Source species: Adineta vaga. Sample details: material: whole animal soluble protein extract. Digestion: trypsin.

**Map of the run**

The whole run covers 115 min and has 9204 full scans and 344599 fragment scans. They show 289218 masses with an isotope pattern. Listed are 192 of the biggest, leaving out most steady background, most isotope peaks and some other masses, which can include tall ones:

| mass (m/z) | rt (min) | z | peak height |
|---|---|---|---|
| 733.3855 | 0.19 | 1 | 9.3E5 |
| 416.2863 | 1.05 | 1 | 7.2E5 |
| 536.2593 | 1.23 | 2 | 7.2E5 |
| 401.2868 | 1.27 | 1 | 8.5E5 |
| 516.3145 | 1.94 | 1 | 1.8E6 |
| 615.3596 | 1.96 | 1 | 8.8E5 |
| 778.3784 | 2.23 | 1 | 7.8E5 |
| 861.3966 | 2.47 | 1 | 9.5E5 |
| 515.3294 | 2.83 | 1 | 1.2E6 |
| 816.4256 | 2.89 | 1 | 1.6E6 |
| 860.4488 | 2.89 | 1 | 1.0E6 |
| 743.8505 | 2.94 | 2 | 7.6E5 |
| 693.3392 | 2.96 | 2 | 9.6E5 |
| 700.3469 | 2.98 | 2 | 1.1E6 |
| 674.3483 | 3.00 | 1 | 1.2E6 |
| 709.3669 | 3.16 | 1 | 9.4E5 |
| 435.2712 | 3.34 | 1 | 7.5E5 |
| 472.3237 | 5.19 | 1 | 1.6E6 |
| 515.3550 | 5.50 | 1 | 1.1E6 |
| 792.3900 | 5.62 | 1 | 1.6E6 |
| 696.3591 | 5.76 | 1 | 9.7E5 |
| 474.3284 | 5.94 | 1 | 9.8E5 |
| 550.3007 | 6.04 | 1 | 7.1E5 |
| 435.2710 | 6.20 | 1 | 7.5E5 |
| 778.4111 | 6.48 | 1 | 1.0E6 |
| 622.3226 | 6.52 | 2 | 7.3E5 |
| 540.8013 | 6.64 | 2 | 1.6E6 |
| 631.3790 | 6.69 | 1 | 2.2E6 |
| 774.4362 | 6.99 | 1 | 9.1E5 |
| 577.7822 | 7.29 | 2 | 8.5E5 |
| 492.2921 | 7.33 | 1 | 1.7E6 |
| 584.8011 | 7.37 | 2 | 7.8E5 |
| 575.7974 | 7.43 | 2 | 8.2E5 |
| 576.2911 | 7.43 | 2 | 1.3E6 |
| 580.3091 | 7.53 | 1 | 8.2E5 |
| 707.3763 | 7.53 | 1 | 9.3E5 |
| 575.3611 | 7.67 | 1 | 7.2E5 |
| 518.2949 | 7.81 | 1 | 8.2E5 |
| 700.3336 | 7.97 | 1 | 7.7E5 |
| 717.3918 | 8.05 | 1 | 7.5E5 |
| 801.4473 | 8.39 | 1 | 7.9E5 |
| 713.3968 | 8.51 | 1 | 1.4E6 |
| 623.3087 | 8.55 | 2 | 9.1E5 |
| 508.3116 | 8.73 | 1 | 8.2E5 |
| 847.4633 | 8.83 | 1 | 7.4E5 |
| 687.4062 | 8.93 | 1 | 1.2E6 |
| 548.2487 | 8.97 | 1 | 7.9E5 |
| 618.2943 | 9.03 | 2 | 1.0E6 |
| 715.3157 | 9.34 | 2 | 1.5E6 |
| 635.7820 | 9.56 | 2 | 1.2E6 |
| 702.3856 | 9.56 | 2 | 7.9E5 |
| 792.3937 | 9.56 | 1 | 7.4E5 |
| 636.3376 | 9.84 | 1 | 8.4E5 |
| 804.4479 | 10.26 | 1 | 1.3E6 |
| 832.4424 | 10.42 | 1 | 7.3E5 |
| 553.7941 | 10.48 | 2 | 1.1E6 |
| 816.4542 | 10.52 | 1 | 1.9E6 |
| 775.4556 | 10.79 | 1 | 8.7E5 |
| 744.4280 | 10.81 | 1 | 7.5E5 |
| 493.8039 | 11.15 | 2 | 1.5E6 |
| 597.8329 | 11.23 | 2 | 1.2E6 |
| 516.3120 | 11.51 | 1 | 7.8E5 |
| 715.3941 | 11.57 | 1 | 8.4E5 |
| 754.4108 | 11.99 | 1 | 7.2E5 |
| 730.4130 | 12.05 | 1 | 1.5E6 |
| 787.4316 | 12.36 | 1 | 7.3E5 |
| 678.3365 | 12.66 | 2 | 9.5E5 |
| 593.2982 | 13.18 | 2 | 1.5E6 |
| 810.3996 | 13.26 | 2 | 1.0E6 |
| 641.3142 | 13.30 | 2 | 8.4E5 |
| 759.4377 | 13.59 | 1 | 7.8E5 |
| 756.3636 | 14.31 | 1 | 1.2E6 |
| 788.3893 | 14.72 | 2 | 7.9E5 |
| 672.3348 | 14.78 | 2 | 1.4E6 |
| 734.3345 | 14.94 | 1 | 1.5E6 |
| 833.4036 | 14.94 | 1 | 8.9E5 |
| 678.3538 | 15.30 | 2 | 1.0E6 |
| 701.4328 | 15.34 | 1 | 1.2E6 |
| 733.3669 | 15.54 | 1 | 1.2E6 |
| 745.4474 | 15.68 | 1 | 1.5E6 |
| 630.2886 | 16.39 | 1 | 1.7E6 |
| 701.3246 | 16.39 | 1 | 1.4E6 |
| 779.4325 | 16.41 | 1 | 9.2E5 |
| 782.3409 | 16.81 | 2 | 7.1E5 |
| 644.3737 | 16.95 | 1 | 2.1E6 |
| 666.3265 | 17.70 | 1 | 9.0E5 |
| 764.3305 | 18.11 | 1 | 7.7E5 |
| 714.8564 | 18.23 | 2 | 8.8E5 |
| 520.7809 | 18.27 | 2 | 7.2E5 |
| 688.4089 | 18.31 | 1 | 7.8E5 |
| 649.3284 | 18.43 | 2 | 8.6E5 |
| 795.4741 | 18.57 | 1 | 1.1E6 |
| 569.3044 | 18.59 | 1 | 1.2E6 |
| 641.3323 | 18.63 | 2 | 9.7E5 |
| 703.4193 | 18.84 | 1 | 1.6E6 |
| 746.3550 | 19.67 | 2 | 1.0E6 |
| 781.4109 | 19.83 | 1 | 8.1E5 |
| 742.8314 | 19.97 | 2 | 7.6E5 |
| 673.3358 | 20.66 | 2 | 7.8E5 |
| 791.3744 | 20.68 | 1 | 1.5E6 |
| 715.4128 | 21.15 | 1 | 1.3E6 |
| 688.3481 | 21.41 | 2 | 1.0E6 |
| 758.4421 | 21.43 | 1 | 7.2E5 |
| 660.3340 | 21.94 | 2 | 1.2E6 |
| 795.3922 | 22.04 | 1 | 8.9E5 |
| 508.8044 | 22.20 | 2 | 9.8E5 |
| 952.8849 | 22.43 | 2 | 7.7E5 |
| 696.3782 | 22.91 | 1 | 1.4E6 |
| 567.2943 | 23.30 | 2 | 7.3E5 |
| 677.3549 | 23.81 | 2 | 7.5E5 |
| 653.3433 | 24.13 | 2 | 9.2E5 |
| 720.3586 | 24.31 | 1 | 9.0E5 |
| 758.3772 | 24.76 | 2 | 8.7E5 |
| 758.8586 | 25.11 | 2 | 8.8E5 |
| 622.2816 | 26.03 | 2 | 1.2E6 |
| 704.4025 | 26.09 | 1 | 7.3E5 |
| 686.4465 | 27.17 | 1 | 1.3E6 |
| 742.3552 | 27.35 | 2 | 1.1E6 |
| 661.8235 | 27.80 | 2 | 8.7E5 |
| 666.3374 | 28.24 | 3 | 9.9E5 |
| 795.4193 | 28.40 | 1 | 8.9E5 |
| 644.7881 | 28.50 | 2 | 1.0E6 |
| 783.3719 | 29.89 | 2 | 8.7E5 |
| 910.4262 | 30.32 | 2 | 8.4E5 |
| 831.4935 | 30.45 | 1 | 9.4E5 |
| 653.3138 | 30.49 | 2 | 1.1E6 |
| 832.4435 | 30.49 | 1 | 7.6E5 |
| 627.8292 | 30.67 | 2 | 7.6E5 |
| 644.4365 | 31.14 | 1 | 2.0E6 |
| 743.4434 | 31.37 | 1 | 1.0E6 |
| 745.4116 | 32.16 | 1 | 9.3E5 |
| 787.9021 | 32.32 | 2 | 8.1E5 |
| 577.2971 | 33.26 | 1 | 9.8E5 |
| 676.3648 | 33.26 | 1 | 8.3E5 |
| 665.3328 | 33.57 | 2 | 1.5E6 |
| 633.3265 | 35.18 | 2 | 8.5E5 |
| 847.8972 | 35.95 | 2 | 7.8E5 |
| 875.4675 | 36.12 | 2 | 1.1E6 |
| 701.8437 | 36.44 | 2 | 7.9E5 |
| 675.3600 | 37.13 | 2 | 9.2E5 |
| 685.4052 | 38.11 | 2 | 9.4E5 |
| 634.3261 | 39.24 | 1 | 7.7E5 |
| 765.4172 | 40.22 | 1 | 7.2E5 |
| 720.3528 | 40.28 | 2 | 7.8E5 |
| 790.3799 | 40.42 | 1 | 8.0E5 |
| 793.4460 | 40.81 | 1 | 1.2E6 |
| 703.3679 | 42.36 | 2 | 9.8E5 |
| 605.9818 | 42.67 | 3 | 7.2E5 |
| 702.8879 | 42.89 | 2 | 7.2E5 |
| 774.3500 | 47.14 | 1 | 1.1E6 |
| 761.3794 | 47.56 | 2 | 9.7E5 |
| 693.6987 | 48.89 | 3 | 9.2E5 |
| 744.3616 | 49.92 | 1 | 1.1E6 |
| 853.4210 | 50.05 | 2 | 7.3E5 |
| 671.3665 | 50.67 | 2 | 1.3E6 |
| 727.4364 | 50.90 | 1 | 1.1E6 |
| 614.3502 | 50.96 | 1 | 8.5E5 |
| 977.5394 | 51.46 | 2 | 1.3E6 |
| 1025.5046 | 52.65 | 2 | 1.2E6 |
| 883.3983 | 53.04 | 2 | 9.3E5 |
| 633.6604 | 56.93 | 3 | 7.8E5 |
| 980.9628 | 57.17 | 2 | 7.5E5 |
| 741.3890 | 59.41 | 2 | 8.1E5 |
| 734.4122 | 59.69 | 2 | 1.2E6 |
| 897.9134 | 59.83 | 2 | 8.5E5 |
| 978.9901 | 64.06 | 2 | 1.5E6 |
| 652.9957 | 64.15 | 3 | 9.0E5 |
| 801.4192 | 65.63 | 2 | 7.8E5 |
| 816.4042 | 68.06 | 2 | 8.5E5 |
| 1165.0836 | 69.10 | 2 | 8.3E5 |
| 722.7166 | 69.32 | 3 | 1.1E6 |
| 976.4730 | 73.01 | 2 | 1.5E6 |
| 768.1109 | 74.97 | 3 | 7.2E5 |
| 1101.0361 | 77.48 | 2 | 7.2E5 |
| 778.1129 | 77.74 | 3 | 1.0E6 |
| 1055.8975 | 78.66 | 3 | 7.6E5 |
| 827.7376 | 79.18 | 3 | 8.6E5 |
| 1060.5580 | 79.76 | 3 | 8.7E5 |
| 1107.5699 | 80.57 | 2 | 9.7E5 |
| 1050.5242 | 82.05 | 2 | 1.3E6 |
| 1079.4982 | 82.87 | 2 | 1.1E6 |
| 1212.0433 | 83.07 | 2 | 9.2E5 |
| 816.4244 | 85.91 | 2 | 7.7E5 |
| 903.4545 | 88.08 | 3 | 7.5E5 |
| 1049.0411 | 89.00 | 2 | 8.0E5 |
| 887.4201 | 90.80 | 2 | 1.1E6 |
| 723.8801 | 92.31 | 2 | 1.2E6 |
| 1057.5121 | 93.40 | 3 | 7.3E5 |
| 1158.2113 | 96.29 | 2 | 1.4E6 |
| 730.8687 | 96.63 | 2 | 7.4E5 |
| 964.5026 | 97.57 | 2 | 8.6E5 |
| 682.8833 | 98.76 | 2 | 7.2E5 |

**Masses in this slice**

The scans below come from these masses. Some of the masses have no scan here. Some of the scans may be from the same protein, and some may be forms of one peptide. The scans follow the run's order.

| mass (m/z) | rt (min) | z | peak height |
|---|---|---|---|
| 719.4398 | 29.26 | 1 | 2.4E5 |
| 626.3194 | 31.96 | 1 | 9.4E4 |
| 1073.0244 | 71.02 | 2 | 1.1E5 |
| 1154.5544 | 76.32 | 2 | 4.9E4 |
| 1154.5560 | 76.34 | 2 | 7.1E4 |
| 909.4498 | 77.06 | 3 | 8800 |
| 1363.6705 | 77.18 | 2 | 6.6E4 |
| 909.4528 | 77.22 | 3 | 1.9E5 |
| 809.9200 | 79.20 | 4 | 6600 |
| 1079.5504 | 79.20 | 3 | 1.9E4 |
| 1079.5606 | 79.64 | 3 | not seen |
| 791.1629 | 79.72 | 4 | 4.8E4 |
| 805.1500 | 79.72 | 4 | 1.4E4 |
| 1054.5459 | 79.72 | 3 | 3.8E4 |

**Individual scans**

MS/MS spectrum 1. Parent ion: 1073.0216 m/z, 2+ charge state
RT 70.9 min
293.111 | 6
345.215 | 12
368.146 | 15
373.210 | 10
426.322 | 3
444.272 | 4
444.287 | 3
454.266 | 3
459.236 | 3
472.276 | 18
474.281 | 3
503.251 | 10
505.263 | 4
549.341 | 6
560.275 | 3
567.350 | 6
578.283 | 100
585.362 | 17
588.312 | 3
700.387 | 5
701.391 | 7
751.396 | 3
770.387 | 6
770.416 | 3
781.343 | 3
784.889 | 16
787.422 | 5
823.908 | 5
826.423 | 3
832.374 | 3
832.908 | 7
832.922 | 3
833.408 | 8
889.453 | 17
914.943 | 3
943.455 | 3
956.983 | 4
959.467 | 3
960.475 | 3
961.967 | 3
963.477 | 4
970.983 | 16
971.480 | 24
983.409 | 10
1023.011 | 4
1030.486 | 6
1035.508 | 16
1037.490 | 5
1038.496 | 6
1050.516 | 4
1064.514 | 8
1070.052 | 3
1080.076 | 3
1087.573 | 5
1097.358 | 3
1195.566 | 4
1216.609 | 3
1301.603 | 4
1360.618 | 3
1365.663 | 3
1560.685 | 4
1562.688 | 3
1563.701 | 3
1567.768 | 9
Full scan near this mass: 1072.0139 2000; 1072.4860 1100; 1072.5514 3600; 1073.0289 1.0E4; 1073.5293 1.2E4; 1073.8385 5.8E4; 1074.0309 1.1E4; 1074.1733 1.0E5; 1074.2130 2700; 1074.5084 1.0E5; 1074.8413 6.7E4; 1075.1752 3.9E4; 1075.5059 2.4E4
Call: TTGIVLDSGDGVTHDVPIYEG
Probability: 0.99
Fragment matches: YE internal 293.11, a4 345.22, y3 368.15, b4 373.21, b5-H2O 454.27, b5 472.28, PIYE internal 503.25, y5-H2O 560.28, b6-H2O 567.35, y5 578.28, b6 585.36, b7 700.39, b8 787.42, b17-H2O(2+) 823.91, b9-H2O 826.42, b17(2+) 832.91, b17(2+) isotope 833.41, b18(2+) 889.45, y18(2+) 943.46, b10 959.47, b19(2+) 970.98, b19(2+) isotope 971.48, y9 1030.49, b20(2+) 1035.51, parent-NH3(2+) 1064.51, b13 1216.61, y12 1301.60, y15 1560.69, b16 1567.77

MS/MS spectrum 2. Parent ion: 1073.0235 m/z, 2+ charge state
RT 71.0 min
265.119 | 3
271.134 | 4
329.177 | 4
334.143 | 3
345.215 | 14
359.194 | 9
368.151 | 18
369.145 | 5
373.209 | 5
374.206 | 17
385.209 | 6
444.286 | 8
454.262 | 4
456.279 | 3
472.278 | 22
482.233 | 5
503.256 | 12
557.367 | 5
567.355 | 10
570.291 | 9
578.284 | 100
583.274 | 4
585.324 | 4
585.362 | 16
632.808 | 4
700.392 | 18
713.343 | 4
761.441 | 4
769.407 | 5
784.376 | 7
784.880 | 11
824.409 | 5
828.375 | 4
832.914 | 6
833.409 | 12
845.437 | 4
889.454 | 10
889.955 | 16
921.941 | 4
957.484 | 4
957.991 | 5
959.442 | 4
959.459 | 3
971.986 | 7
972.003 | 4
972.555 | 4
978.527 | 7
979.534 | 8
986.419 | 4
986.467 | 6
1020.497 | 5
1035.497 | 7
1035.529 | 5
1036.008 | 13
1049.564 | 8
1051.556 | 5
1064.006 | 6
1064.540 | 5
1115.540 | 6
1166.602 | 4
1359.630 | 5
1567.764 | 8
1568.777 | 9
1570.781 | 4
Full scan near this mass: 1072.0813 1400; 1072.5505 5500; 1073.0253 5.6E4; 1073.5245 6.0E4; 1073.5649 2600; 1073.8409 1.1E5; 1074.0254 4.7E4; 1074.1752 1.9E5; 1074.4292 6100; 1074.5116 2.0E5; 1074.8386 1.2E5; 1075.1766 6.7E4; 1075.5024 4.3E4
Same precursor as scan 1 and at about the same time. Shared peaks include that scan's b7, b10, b16, b17(2+), b18(2+), b20(2+), y3 and y5.
Call: TTGIVLDSGDGVTHDVPIYEG
Probability: 0.99
Fragment matches: a4 345.22, y3 368.15, b4 373.21, PIY internal 374.21, a5 444.29, b5-H2O 454.26, b5 472.28, a6 557.37, b6-H2O 567.36, y5 578.28, b6 585.36, b7 700.39, b8-H2O 769.41, b16(2+) 784.38, b16(2+) isotope 784.88, y16-H2O(2+) 828.38, b17(2+) 832.91, b18(2+) 889.45, b18(2+) isotope 889.96, b10 959.46, y19(2+) 971.99, b20(2+) 1035.50, parent-H2O(2+) 1064.01, b16 1567.76, b16 isotope 1568.78

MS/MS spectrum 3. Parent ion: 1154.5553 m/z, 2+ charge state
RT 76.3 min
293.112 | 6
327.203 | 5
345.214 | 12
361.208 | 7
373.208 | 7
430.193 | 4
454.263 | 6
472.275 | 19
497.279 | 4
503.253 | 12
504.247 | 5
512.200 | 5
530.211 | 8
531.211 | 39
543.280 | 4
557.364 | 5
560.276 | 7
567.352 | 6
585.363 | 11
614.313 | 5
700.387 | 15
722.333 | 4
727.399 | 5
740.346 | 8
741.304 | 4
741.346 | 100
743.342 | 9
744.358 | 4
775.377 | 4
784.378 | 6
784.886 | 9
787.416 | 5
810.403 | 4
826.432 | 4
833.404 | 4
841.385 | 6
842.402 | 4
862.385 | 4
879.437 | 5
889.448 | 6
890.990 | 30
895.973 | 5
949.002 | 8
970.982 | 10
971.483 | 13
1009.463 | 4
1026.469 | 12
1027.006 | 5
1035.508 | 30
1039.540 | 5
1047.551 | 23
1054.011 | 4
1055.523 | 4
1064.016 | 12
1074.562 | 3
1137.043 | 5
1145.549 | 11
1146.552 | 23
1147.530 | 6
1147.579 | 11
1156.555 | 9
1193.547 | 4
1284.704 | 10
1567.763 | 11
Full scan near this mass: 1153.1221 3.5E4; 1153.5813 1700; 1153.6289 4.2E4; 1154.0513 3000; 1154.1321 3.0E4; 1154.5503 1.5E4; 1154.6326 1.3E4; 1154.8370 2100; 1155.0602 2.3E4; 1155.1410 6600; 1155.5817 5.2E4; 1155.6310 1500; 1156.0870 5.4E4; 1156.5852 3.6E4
Compared with scan 2, this peptide measures about 163.06 Da heavier. The peaks in common include that scan's b4, b5, b6, b7, b16, b16(2+), b18(2+) and b20(2+). Moved by the same mass: scan 2's y3 to 531.21 (y4 here), y5 to 741.35 (y6 here).
Call: TTGIVLDSGDGVTHDVPIYEGY
Probability: 0.99
Fragment matches: YE internal 293.11, a4 345.21, b4 373.21, b5-H2O 454.26, b5 472.28, PIYE internal 503.25, y4 531.21, a6 557.36, b6-H2O 567.35, b6 585.36, b7 700.39, y6 741.35, b16-H2O(2+) 775.38, b16(2+) 784.38, b16(2+) isotope 784.89, b8 787.42, b9-H2O 826.43, y16(2+) 862.39, b18(2+) 889.45, b19(2+) 970.98, b19(2+) isotope 971.48, b20(2+) 1035.51, b21(2+) 1064.02, parent-H2O(2+) 1145.55, y10 1193.55, b16 1567.76

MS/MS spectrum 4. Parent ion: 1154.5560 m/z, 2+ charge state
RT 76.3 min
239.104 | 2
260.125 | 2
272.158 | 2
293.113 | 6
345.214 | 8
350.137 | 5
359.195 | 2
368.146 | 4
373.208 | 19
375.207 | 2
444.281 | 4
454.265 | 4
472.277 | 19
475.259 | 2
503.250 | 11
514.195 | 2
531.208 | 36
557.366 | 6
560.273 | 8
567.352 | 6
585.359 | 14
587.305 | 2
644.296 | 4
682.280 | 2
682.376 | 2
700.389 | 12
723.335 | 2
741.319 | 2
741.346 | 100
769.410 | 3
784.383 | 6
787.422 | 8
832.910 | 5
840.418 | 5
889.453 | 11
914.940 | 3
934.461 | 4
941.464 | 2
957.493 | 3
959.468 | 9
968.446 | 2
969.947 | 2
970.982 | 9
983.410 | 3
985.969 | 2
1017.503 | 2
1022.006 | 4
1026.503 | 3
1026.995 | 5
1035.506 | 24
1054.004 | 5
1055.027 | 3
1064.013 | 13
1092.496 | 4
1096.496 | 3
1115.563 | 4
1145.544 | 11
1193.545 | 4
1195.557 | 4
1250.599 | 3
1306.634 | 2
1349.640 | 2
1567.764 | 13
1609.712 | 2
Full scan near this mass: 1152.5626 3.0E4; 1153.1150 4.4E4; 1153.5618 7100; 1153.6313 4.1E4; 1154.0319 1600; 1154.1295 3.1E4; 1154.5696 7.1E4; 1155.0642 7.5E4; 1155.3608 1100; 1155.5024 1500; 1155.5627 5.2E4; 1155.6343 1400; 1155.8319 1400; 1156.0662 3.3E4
The same precursor as scan 3 and at about the same time. The peaks in common include that scan's b16(2+), b18(2+), b19(2+), b20(2+), b21(2+), y4, y6 and y10.
Call: TTGIVLDSGDGVTHDVPIYEGY
Probability: 0.99
Fragment matches: y2 239.10, b3 260.13, YE internal 293.11, a4 345.21, y3-H2O 350.14, y3 368.15, b4 373.21, a5 444.28, b5-H2O 454.27, b5 472.28, PIYE internal 503.25, y4 531.21, a6 557.37, PIYEG internal 560.27, b6-H2O 567.35, b6 585.36, y5 644.30, b7-H2O 682.38, b7 700.39, y6-H2O 723.34, y6 741.35, b8-H2O 769.41, b16(2+) 784.38, b8 787.42, b17(2+) 832.91, y7 840.42, b18(2+) 889.45, b10-H2O 941.46, b10 959.47, y18(2+) 968.45, b19(2+) 970.98, b20-H2O(2+) 1026.50, b20(2+) 1035.51, b21(2+) 1064.01, y9 1092.50, b12 1115.56, parent-H2O(2+) 1145.54, y10 1193.55, y12 1349.64, b16 1567.76

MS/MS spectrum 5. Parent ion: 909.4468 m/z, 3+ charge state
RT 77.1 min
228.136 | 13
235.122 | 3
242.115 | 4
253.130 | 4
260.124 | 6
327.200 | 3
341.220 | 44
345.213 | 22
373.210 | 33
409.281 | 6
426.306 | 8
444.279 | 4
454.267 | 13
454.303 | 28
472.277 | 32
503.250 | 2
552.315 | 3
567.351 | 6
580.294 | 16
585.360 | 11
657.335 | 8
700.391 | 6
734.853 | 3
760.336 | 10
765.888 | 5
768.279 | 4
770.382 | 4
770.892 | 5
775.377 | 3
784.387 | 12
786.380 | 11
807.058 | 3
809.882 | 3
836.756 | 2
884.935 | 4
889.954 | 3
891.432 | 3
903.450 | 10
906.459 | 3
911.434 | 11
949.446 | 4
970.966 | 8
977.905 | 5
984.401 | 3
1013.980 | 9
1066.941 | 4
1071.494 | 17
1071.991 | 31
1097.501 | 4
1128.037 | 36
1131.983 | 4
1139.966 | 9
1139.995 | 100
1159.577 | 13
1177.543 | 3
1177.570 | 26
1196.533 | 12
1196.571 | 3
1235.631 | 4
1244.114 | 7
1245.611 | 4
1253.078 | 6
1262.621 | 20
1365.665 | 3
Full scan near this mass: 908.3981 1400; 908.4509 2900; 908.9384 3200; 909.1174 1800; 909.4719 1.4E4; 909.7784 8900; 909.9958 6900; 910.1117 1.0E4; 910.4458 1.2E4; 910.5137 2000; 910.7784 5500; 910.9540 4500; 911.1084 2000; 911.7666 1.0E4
Relative to scan 4, this peptide measures about 418.22 Da heavier. The peaks in common include scan 4's b3, b4, b5, b6, b7 and b16(2+). Shifted by that mass, divided by the ion's charge: scan 4's y2 to 657.34 (y6 here), y3 to 786.38 (y7 here), y4 to 949.45 (y8 here), y6 to 1159.58 (y10 here), y18(2+) to 1177.57 (y22(2+) here).
Call: TTGIVLDSGDGVTHDVPIYEGYALPH
Probability: 0.90
Fragment matches: b3-H2O 242.12, y2 253.13, b3 260.12, a4 345.21, b4 373.21, a5 444.28, b5-H2O 454.27, b5 472.28, PIYE internal 503.25, b6-H2O 567.35, y10(2+) 580.29, b6 585.36, y6 657.34, b7 700.39, b15(2+) 734.85, b16-H2O(2+) 775.38, b16(2+) 784.39, y7 786.38, parent-H2O(3+) 903.45, y8 949.45, y19(2+) 1013.98, y20(2+) 1071.49, y20(2+) isotope 1071.99, y21(2+) 1128.04, y10 1159.58, y22(2+) 1177.57, y24(2+) 1262.62

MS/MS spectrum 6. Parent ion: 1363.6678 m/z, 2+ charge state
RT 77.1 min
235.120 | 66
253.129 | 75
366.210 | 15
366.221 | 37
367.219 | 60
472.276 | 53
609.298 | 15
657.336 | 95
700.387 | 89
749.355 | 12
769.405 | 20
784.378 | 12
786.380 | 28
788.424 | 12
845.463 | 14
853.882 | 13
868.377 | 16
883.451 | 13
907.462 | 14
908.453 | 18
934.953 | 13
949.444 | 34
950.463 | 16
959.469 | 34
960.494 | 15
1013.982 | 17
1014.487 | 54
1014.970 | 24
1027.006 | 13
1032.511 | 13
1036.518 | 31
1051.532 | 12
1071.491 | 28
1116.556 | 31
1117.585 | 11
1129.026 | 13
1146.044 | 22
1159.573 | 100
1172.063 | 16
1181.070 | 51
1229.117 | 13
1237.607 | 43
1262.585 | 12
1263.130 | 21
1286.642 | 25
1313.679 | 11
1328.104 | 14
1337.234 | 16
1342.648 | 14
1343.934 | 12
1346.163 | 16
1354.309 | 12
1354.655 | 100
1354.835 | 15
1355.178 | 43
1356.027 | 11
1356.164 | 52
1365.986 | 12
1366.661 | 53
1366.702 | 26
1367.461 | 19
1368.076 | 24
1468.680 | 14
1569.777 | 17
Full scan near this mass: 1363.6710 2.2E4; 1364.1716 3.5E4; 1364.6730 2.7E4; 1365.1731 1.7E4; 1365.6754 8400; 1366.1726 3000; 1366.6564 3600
Same neutral mass as scan 5, at another charge and at about the same time. Recurring here: scan 5's b16(2+), y2, y6, y7, y8, y10, y19(2+) and y20(2+).
Call: TTGIVLDSGDGVTHDVPIYEGYALPH
Probability: 0.90
Fragment matches: y2-H2O 235.12, y2 253.13, y3 366.21, b5 472.28, y6 657.34, b7 700.39, b8-H2O 769.41, b16(2+) 784.38, y7 786.38, y8 949.44, b10 959.47, y19(2+) 1013.98, y20(2+) 1071.49, y10 1159.57, b23-H2O(2+) 1172.06, b23(2+) 1181.07, b24(2+) 1237.61, parent-H2O(2+) 1354.66, b15 1468.68

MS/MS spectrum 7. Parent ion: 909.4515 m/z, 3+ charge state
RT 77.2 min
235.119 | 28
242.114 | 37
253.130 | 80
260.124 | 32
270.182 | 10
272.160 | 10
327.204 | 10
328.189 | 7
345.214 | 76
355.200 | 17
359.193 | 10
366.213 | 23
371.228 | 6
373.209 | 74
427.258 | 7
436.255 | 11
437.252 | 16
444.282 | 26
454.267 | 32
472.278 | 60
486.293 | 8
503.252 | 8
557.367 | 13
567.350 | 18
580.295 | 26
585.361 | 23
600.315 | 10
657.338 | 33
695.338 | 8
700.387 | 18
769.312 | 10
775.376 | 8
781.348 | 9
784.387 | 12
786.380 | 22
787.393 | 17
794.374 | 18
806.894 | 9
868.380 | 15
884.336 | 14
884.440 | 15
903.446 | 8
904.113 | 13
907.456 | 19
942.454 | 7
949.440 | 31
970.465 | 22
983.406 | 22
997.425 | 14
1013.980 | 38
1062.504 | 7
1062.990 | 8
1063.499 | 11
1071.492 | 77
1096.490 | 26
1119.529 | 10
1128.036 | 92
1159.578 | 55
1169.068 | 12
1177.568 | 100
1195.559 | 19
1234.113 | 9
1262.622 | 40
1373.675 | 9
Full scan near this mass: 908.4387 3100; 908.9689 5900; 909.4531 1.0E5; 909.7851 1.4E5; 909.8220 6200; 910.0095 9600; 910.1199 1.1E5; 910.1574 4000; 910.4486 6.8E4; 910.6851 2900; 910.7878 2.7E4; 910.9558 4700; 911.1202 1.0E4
The same neutral mass as scan 6, in a different charge state and at about the same time. The peaks in common include scan 6's y2, y3, y6, y7, y8, y10, y19(2+) and y20(2+).
Call: TTGIVLDSGDGVTHDVPIYEGYALPH
Probability: 0.99
Fragment matches: y2-H2O 235.12, b3-H2O 242.11, y2 253.13, b3 260.12, GIV internal 270.18, TGI internal 272.16, VLD internal 328.19, a4 345.21, b4-H2O 355.20, y3 366.21, TGIV internal 371.23, b4 373.21, y4 437.25, a5 444.28, b5-H2O 454.27, b5 472.28, PIYE internal 503.25, a6 557.37, b6-H2O 567.35, y10(2+) 580.30, b6 585.36, y5 600.32, y6 657.34, b7 700.39, b16-H2O(2+) 775.38, b16(2+) 784.39, y7 786.38, y16(2+) 884.44, parent-H2O(3+) 903.45, y8 949.44, y18(2+) 970.47, y19(2+) 1013.98, y20(2+) 1071.49, y21(2+) 1128.04, y10 1159.58, y22(2+) 1177.57, y23(2+) 1234.11, y24(2+) 1262.62, y12 1373.68

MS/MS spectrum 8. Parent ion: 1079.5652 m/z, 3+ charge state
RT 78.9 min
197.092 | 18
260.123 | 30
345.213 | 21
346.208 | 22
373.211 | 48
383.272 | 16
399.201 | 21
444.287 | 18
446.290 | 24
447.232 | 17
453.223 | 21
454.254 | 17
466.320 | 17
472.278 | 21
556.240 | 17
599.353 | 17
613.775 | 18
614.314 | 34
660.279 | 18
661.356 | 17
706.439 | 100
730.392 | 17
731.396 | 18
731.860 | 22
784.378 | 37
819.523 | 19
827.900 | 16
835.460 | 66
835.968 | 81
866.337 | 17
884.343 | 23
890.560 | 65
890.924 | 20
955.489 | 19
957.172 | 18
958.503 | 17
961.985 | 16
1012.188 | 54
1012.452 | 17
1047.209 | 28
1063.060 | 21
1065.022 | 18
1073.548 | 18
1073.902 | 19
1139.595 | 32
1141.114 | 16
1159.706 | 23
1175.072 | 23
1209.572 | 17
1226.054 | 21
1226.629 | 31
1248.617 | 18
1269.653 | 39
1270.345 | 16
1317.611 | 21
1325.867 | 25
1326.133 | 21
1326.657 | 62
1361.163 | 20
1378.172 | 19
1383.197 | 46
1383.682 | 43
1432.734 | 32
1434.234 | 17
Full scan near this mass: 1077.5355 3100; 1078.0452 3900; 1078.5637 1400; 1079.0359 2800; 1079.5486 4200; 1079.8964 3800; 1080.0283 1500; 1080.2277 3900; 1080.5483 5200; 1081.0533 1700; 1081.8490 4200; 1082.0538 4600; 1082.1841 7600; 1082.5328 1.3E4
Call: TTGIVLDSGDGVTHDVPIYE(cam)GYALPHAILR
Probability: 0.35
Fragment matches: b3 260.12, y6-NH3(2+) 345.21, b4 373.21, b5 472.28, y6 706.44, y12(2+) 730.39, b16(2+) 784.38, y7 819.52, y14(2+) 835.46, y14(2+) isotope 835.97, y8 890.56, b19-H2O(2+) 961.99, parent-H2O(3+) 1073.55, y20(2+) 1139.60, b23(2+) 1209.57, y24(2+) 1326.66, b26(2+) 1383.20, y26(2+) 1432.73

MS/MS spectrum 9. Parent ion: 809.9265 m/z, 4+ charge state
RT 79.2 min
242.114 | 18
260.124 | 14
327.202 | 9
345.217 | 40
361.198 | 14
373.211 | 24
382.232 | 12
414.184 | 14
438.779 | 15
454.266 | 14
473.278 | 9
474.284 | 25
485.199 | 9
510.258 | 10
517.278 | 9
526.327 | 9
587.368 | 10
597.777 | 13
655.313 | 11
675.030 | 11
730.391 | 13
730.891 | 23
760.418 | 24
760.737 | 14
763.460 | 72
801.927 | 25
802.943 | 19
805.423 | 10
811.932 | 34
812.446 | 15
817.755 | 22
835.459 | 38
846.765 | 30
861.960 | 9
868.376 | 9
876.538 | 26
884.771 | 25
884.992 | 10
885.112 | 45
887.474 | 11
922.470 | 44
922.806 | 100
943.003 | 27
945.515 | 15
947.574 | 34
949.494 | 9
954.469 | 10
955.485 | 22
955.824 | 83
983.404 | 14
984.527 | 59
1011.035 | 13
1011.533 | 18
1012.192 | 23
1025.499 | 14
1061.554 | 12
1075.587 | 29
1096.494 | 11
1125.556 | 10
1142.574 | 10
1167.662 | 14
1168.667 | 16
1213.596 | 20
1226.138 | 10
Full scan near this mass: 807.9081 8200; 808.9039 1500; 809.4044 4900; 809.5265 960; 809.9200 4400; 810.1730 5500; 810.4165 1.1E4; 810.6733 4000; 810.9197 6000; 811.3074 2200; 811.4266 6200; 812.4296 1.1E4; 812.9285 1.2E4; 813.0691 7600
Call: TTGIVLDSGDGVTHDVPIYEGYALPH(cam)AILR
Probability: 0.35
Fragment matches: b3-H2O 242.11, b3 260.12, b4 373.21, y6(2+) 382.23, y7(2+) 438.78, b5-H2O 454.27, VPIY internal 473.28, y8(2+) 474.28, y12(2+) 730.39, y6 763.46, parent-H2O(4+) 805.42, y14(2+) 835.46, y7 876.54, y24(3+) 884.77, y15(2+) 884.99, y24(3+) isotope 885.11, b26(3+) 922.47, b26(3+) isotope 922.81, y8 947.57, y26(3+) 955.49, y17(2+) 1011.04, y17(2+) isotope 1011.53, y28(3+) 1012.19, y18(2+) 1061.55, y10 1167.66, y10 isotope 1168.67

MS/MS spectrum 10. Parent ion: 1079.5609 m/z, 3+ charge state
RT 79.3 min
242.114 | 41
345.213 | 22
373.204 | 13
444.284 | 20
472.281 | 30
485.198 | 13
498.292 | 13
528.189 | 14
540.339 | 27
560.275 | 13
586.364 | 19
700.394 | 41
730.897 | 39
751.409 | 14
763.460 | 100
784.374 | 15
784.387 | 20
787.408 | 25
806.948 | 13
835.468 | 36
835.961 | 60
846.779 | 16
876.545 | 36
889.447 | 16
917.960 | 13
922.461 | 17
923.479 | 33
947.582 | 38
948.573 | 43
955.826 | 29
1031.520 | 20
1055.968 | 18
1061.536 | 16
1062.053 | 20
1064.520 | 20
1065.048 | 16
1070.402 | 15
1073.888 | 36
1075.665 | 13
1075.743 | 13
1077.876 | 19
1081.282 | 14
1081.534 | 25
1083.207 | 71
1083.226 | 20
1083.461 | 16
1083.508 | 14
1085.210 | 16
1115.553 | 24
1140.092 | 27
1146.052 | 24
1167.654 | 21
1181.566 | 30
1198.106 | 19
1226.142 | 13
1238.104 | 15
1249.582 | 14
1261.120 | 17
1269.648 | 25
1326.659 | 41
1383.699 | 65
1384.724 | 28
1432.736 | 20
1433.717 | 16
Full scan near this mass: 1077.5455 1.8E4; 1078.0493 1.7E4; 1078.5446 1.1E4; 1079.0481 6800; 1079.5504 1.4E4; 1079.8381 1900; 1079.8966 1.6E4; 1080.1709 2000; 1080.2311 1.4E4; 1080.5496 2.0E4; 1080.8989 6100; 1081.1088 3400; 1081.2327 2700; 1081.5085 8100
Call: TTGIVLDSGDGVTHDVPIYEGYALPH(cam)AILR
Probability: 0.35
Fragment matches: b3-H2O 242.11, a4 345.21, b4 373.20, a5 444.28, b5 472.28, PIYEG internal 560.28, b7 700.39, y6 763.46, b16(2+) 784.39, b8 787.41, y14(2+) 835.47, y7 876.55, b18(2+) 889.45, y8 947.58, parent-NH3(3+) 1073.89, b12 1115.55, y10 1167.65, y24(2+) 1326.66, y26(2+) 1432.74

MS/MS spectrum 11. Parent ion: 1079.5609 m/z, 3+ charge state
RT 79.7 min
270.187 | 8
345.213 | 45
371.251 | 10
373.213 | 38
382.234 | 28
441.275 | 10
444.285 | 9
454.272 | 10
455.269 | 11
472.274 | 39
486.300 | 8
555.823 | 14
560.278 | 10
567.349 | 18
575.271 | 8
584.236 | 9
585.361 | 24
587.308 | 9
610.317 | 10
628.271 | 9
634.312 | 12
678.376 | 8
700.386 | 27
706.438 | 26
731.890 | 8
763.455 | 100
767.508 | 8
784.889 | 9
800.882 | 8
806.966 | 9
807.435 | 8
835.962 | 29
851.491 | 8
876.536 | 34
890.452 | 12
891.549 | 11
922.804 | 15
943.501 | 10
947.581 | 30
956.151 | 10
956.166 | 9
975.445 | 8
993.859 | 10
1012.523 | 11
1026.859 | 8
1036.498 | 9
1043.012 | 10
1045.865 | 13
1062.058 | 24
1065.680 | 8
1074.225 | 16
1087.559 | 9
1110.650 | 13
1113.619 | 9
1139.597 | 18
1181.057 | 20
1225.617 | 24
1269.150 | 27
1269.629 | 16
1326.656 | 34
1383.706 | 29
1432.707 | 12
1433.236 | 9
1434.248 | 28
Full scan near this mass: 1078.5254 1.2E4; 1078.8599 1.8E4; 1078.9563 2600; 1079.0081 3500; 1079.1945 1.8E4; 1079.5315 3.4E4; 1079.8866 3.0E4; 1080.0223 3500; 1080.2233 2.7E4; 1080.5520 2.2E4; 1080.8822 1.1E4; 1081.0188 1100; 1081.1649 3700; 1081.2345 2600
Call: TTGIVLDSGDGVTHDVPIYEGYALPH(cam)AILR
Probability: 0.35
Fragment matches: a4 345.21, b4 373.21, y6(2+) 382.23, b5-H2O 454.27, b5 472.27, y9(2+) 555.82, b6-H2O 567.35, b6 585.36, b7 700.39, y6 763.46, y7 876.54, y8 947.58, y9 1110.65, y20(2+) 1139.60, b23(2+) 1181.06, y22(2+) 1225.62, y23(2+) 1269.15, y24(2+) 1326.66, y26(2+) 1432.71

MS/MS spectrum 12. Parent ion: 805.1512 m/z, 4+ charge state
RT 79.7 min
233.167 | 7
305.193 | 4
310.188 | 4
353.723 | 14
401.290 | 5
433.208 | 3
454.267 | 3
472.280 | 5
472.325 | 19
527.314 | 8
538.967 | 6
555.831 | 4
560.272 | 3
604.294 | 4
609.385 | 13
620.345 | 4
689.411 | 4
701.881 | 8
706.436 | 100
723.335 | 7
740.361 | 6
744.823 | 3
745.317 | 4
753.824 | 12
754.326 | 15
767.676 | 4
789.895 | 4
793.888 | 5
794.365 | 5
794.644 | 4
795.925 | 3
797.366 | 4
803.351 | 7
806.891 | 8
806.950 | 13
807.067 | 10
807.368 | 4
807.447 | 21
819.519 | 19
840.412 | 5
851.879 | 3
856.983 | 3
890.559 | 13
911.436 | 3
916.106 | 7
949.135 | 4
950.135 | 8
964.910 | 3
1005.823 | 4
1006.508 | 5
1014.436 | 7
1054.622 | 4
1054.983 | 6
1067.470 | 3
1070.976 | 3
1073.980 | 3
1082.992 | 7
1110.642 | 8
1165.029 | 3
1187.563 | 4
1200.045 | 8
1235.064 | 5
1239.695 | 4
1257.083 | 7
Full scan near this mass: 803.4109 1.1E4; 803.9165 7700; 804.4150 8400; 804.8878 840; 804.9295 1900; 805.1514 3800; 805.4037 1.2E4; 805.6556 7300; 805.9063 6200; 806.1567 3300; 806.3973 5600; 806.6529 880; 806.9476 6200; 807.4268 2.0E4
Call: TTGIVLDSGDGVTHDVPIYEGYALPHAILR + a calcium ion in place of two protons (+37.947 Da) (site open)
Probability: 0.90
Fragment matches: y5(2+) 305.19, y6(2+) 353.72, y3 401.29, b5-H2O 454.27, b5 472.28, y4 472.33, y9(2+) 527.31, y10(2+) 555.83, PIYEG internal 560.27, y5 609.39, y11(2+) 620.35, y6-NH3 689.41, y12(2+) 701.88, y6 706.44, PIYEGY internal 723.34, b15-H2O(2+) 744.82, b15(2+) 753.82, b15(2+) isotope 754.33, b16-H2O(2+) 794.37, b16(2+) 803.35, y14(2+) 806.95, y14(2+) isotope 807.45, y7 819.52, b17(2+) 851.88, y8 890.56, b26(3+) 916.11, y26(3+) 949.14, y28(3+) 1005.82, b21-H2O(2+) 1073.98, b21(2+) 1082.99, y10 1110.64, y21(2+) 1187.56, b23(2+) 1200.05, y11 1239.70

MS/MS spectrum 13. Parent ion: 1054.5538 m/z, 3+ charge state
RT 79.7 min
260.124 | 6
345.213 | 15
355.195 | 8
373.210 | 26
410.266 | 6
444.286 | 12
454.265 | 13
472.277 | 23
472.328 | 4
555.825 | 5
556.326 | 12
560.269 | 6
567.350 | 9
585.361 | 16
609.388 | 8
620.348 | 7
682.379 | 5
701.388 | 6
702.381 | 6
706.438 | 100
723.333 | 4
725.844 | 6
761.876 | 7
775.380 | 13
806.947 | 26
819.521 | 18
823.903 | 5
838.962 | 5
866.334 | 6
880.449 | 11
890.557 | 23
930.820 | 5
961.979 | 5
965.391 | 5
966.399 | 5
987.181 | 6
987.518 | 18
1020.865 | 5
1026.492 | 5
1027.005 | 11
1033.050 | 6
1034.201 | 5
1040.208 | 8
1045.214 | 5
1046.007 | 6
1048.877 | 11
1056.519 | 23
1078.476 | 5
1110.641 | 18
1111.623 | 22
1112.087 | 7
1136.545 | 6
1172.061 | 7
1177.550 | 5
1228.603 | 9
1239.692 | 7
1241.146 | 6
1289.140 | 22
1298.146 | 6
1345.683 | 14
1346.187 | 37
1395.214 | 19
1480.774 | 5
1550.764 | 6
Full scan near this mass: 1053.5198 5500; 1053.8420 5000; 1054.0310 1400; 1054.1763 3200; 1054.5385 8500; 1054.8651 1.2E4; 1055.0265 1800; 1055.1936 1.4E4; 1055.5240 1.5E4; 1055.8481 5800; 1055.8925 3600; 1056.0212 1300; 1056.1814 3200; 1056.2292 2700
Call: TTGIVLD(-h2o)SGDGVTHDVPIYEGYALPHAILR
Probability: 0.35
Also possible: TTGIVLDS(-h2o)GDGVTHDVPIYEGYALPHAILR - 0.25; TTGIVLDSGD(-h2o)GVTHDVPIYEGYALPHAILR - 0.20
Fragment matches (first sequence): b3 260.12, y6-NH3(2+) 345.21, b4-H2O 355.20, b4 373.21, y7(2+) 410.27, a5 444.29, b5-H2O 454.27, b5 472.28, y4 472.33, y10(2+) 555.83, PIYEG internal 560.27, b6-H2O 567.35, b6 585.36, y5 609.39, y11(2+) 620.35, b7 682.38, y6 706.44, PIYEGY internal 723.33, b15(2+) 725.84, b16(2+) 775.38, y14(2+) 806.95, y7 819.52, b17(2+) 823.90, b18(2+) 880.45, y8 890.56, b19(2+) 961.98, y28(3+) 987.18, y28(3+) isotope 987.52, y29(3+) 1020.87, b20(2+) 1026.49, y18(2+) 1033.05, b21-H2O(2+) 1046.01, parent-NH3(3+) 1048.88, y10 1110.64, b22(2+) 1136.55, b23(2+) 1172.06, b24(2+) 1228.60, y11 1239.69, y24(2+) 1289.14, y26(2+) 1395.21

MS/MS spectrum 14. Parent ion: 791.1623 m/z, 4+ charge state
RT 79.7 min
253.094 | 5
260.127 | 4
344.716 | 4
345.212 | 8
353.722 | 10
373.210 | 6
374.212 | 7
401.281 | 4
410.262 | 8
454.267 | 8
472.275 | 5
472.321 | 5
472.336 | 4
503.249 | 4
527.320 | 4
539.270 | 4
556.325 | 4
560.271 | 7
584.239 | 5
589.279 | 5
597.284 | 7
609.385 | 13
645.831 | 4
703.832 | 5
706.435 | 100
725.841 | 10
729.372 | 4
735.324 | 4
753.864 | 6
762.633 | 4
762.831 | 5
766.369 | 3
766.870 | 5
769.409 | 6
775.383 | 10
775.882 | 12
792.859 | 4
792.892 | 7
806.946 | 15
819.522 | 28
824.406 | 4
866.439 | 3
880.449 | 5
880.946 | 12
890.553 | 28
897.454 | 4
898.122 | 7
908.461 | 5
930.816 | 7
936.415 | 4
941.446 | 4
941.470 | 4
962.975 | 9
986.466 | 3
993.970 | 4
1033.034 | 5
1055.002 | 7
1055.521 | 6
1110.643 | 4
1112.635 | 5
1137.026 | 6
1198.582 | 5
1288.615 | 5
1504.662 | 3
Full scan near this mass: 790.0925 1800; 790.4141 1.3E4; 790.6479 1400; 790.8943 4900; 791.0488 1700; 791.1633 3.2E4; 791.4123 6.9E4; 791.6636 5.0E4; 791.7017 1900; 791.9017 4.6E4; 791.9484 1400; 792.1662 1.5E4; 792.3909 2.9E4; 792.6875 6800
Call: TTGIVLDS(-h2o)GDGVTHDVPIYEGYALPHAILR
Probability: 0.30
Also possible: TTGIVLDSGD(-h2o)GVTHDVPIYEGYALPHAILR - 0.20; TTGIVLD(-h2o)SGDGVTHDVPIYEGYALPHAILR - 0.20; TTGIVLDSGDGVT(-h2o)HDVPIYEGYALPHAILR - 0.10
Fragment matches (first sequence): HD internal 253.09, b3 260.13, y6-NH3(2+) 345.21, y6(2+) 353.72, b4 373.21, y3 401.28, y7(2+) 410.26, b5-H2O 454.27, b5 472.28, y4 472.32, PIYE internal 503.25, y9(2+) 527.32, PIYEG internal 560.27, y5 609.39, y6 706.44, b15(2+) 725.84, b16-H2O(2+) 766.37, b16-H2O(2+) isotope 766.87, b8 769.41, b16(2+) 775.38, b16(2+) isotope 775.88, y14(2+) 806.95, y7 819.52, b18(2+) 880.45, y8 890.55, b26(3+) 897.45, b10 941.45, y18(2+) 1033.03, b21(2+) 1055.00, y10 1110.64, b13 1198.58

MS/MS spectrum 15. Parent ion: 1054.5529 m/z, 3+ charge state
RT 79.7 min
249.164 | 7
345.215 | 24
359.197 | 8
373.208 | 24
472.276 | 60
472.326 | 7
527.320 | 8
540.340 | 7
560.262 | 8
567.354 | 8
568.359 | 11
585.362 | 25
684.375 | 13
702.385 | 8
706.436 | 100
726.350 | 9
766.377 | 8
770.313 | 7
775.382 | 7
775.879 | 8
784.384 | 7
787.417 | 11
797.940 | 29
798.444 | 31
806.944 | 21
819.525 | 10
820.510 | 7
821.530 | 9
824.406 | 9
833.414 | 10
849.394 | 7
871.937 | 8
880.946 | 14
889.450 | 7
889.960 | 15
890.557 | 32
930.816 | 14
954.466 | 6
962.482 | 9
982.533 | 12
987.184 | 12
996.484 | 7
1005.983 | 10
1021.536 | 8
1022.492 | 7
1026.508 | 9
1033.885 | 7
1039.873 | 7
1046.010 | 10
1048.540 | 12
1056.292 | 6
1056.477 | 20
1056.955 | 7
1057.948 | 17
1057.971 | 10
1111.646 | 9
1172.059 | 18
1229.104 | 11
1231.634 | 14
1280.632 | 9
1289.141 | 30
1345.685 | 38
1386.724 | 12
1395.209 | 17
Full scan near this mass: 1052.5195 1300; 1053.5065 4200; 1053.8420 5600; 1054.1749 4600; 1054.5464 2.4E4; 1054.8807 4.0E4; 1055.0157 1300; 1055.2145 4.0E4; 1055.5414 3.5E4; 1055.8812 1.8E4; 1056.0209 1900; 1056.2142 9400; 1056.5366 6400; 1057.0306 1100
Call: TTGIVLDSGDGVT(-h2o)HDVPIYEGYALPHAILR
Probability: 0.15
Also possible: TTGIVLDSGDGVTHDVPIYE(-h2o)GYALPHAILR - 0.10; TTGIVLDSGD(-h2o)GVTHDVPIYEGYALPHAILR - 0.10
Fragment matches (first sequence): y6-NH3(2+) 345.22, b4 373.21, b5 472.28, y4 472.33, y9(2+) 527.32, b6-H2O 567.35, b6 585.36, y6 706.44, b16-H2O(2+) 766.38, b16(2+) 775.38, b16(2+) isotope 775.88, b8 787.42, y14-H2O(2+) 797.94, y14-NH3(2+) 798.44, y14(2+) 806.94, y7 819.53, y8 890.56, y17(2+) 982.53, y28(3+) 987.18, b20(2+) 1026.51, b21-H2O(2+) 1046.01, parent-H2O(3+) 1048.54, b23(2+) 1172.06, y23(2+) 1231.63, y24-NH3(2+) 1280.63, y24(2+) 1289.14, b26(2+) 1345.69, y26-NH3(2+) 1386.72, y26(2+) 1395.21

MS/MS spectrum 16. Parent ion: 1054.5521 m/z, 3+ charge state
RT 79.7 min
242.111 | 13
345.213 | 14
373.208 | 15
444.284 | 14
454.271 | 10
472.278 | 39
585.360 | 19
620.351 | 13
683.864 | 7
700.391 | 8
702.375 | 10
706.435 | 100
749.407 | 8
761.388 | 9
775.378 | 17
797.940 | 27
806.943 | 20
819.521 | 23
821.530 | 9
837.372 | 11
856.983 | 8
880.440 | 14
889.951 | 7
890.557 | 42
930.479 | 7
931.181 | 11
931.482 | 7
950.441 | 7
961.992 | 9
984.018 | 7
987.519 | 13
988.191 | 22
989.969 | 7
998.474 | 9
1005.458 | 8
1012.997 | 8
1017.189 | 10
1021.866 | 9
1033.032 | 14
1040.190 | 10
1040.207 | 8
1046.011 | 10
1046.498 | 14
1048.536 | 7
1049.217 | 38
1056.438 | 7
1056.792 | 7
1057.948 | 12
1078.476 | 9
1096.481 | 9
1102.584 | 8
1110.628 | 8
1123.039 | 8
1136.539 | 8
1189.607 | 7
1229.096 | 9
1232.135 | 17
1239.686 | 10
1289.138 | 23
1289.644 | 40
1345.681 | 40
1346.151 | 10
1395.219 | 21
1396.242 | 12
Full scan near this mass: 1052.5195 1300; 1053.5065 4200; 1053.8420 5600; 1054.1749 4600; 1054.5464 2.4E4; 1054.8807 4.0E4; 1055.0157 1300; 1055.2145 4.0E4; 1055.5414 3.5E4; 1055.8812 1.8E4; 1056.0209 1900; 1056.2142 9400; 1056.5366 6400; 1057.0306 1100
Call: TTGIVLDS(-h2o)GDGVTHDVPIYEGYALPHAILR
Probability: 0.20
Also possible: TTGIVLDSGD(-h2o)GVTHDVPIYEGYALPHAILR - 0.15
Fragment matches (first sequence): b3-H2O 242.11, y6-NH3(2+) 345.21, b4 373.21, a5 444.28, b5-H2O 454.27, b5 472.28, b6 585.36, y11(2+) 620.35, b7 700.39, y6 706.44, y13-H2O(2+) 749.41, b16(2+) 775.38, y14-H2O(2+) 797.94, y14(2+) 806.94, y7 819.52, b18(2+) 880.44, y8 890.56, b19(2+) 961.99, b11 998.47, y18(2+) 1033.03, b21-H2O(2+) 1046.01, parent-H2O(3+) 1048.54, y20-NH3(2+) 1102.58, y10 1110.63, b22(2+) 1136.54, y11 1239.69, y24(2+) 1289.14, y24(2+) isotope 1289.64, y26(2+) 1395.22

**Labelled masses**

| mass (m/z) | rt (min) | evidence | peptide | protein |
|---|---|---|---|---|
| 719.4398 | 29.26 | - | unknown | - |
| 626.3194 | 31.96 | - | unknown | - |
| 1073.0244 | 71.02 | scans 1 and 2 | TTGIVLDSGDGVTHDVPIYEG | Actin (A0A814A413) |
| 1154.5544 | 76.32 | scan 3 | TTGIVLDSGDGVTHDVPIYEGY | Actin (A0A814A413) |
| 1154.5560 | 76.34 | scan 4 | TTGIVLDSGDGVTHDVPIYEGY | Actin (A0A814A413) |
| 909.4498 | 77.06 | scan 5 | TTGIVLDSGDGVTHDVPIYEGYALPH | Actin (A0A814A413) |
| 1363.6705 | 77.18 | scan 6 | TTGIVLDSGDGVTHDVPIYEGYALPH | Actin (A0A814A413) |
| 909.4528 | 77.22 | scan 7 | TTGIVLDSGDGVTHDVPIYEGYALPH | Actin (A0A814A413) |
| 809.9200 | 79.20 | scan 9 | TTGIVLDSGDGVTHDVPIYEGYALPH(cam)AILR (only a guess) | Actin (A0A814A413), if the peptide is right |
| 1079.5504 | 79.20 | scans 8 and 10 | TTGIVLDSGDGVTHDVPIYE(cam)GYALPHAILR (only a guess) | Actin (A0A814A413), if the peptide is right |
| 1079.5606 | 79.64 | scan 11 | TTGIVLDSGDGVTHDVPIYEGYALPH(cam)AILR (only a guess) | Actin (A0A814A413), if the peptide is right |
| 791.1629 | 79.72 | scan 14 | TTGIVLDS(-h2o)GDGVTHDVPIYEGYALPHAILR (only a guess) | Actin (A0A814A413), if the peptide is right |
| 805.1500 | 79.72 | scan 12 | TTGIVLDSGDGVTHDVPIYEGYALPHAILR with a calcium ion in place of two protons (+37.947 Da); the site is not settled | Actin (A0A814A413) |
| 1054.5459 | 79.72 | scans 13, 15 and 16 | TTGIVLD(-h2o)SGDGVTHDVPIYEGYALPHAILR (site uncertain) | Actin (A0A814A413) |

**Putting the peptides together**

- Scans 1, 2, 3, 4, 5, 6, 7, 12 and 13: 4 peptides of Actin (EDS130_LOCUS10977, A0A814A413, Adineta ricciae). These scans cover residues 149-178 of its 376 residues. Scans 8, 9, 10, 11, 14, 15 and 16 may belong here too.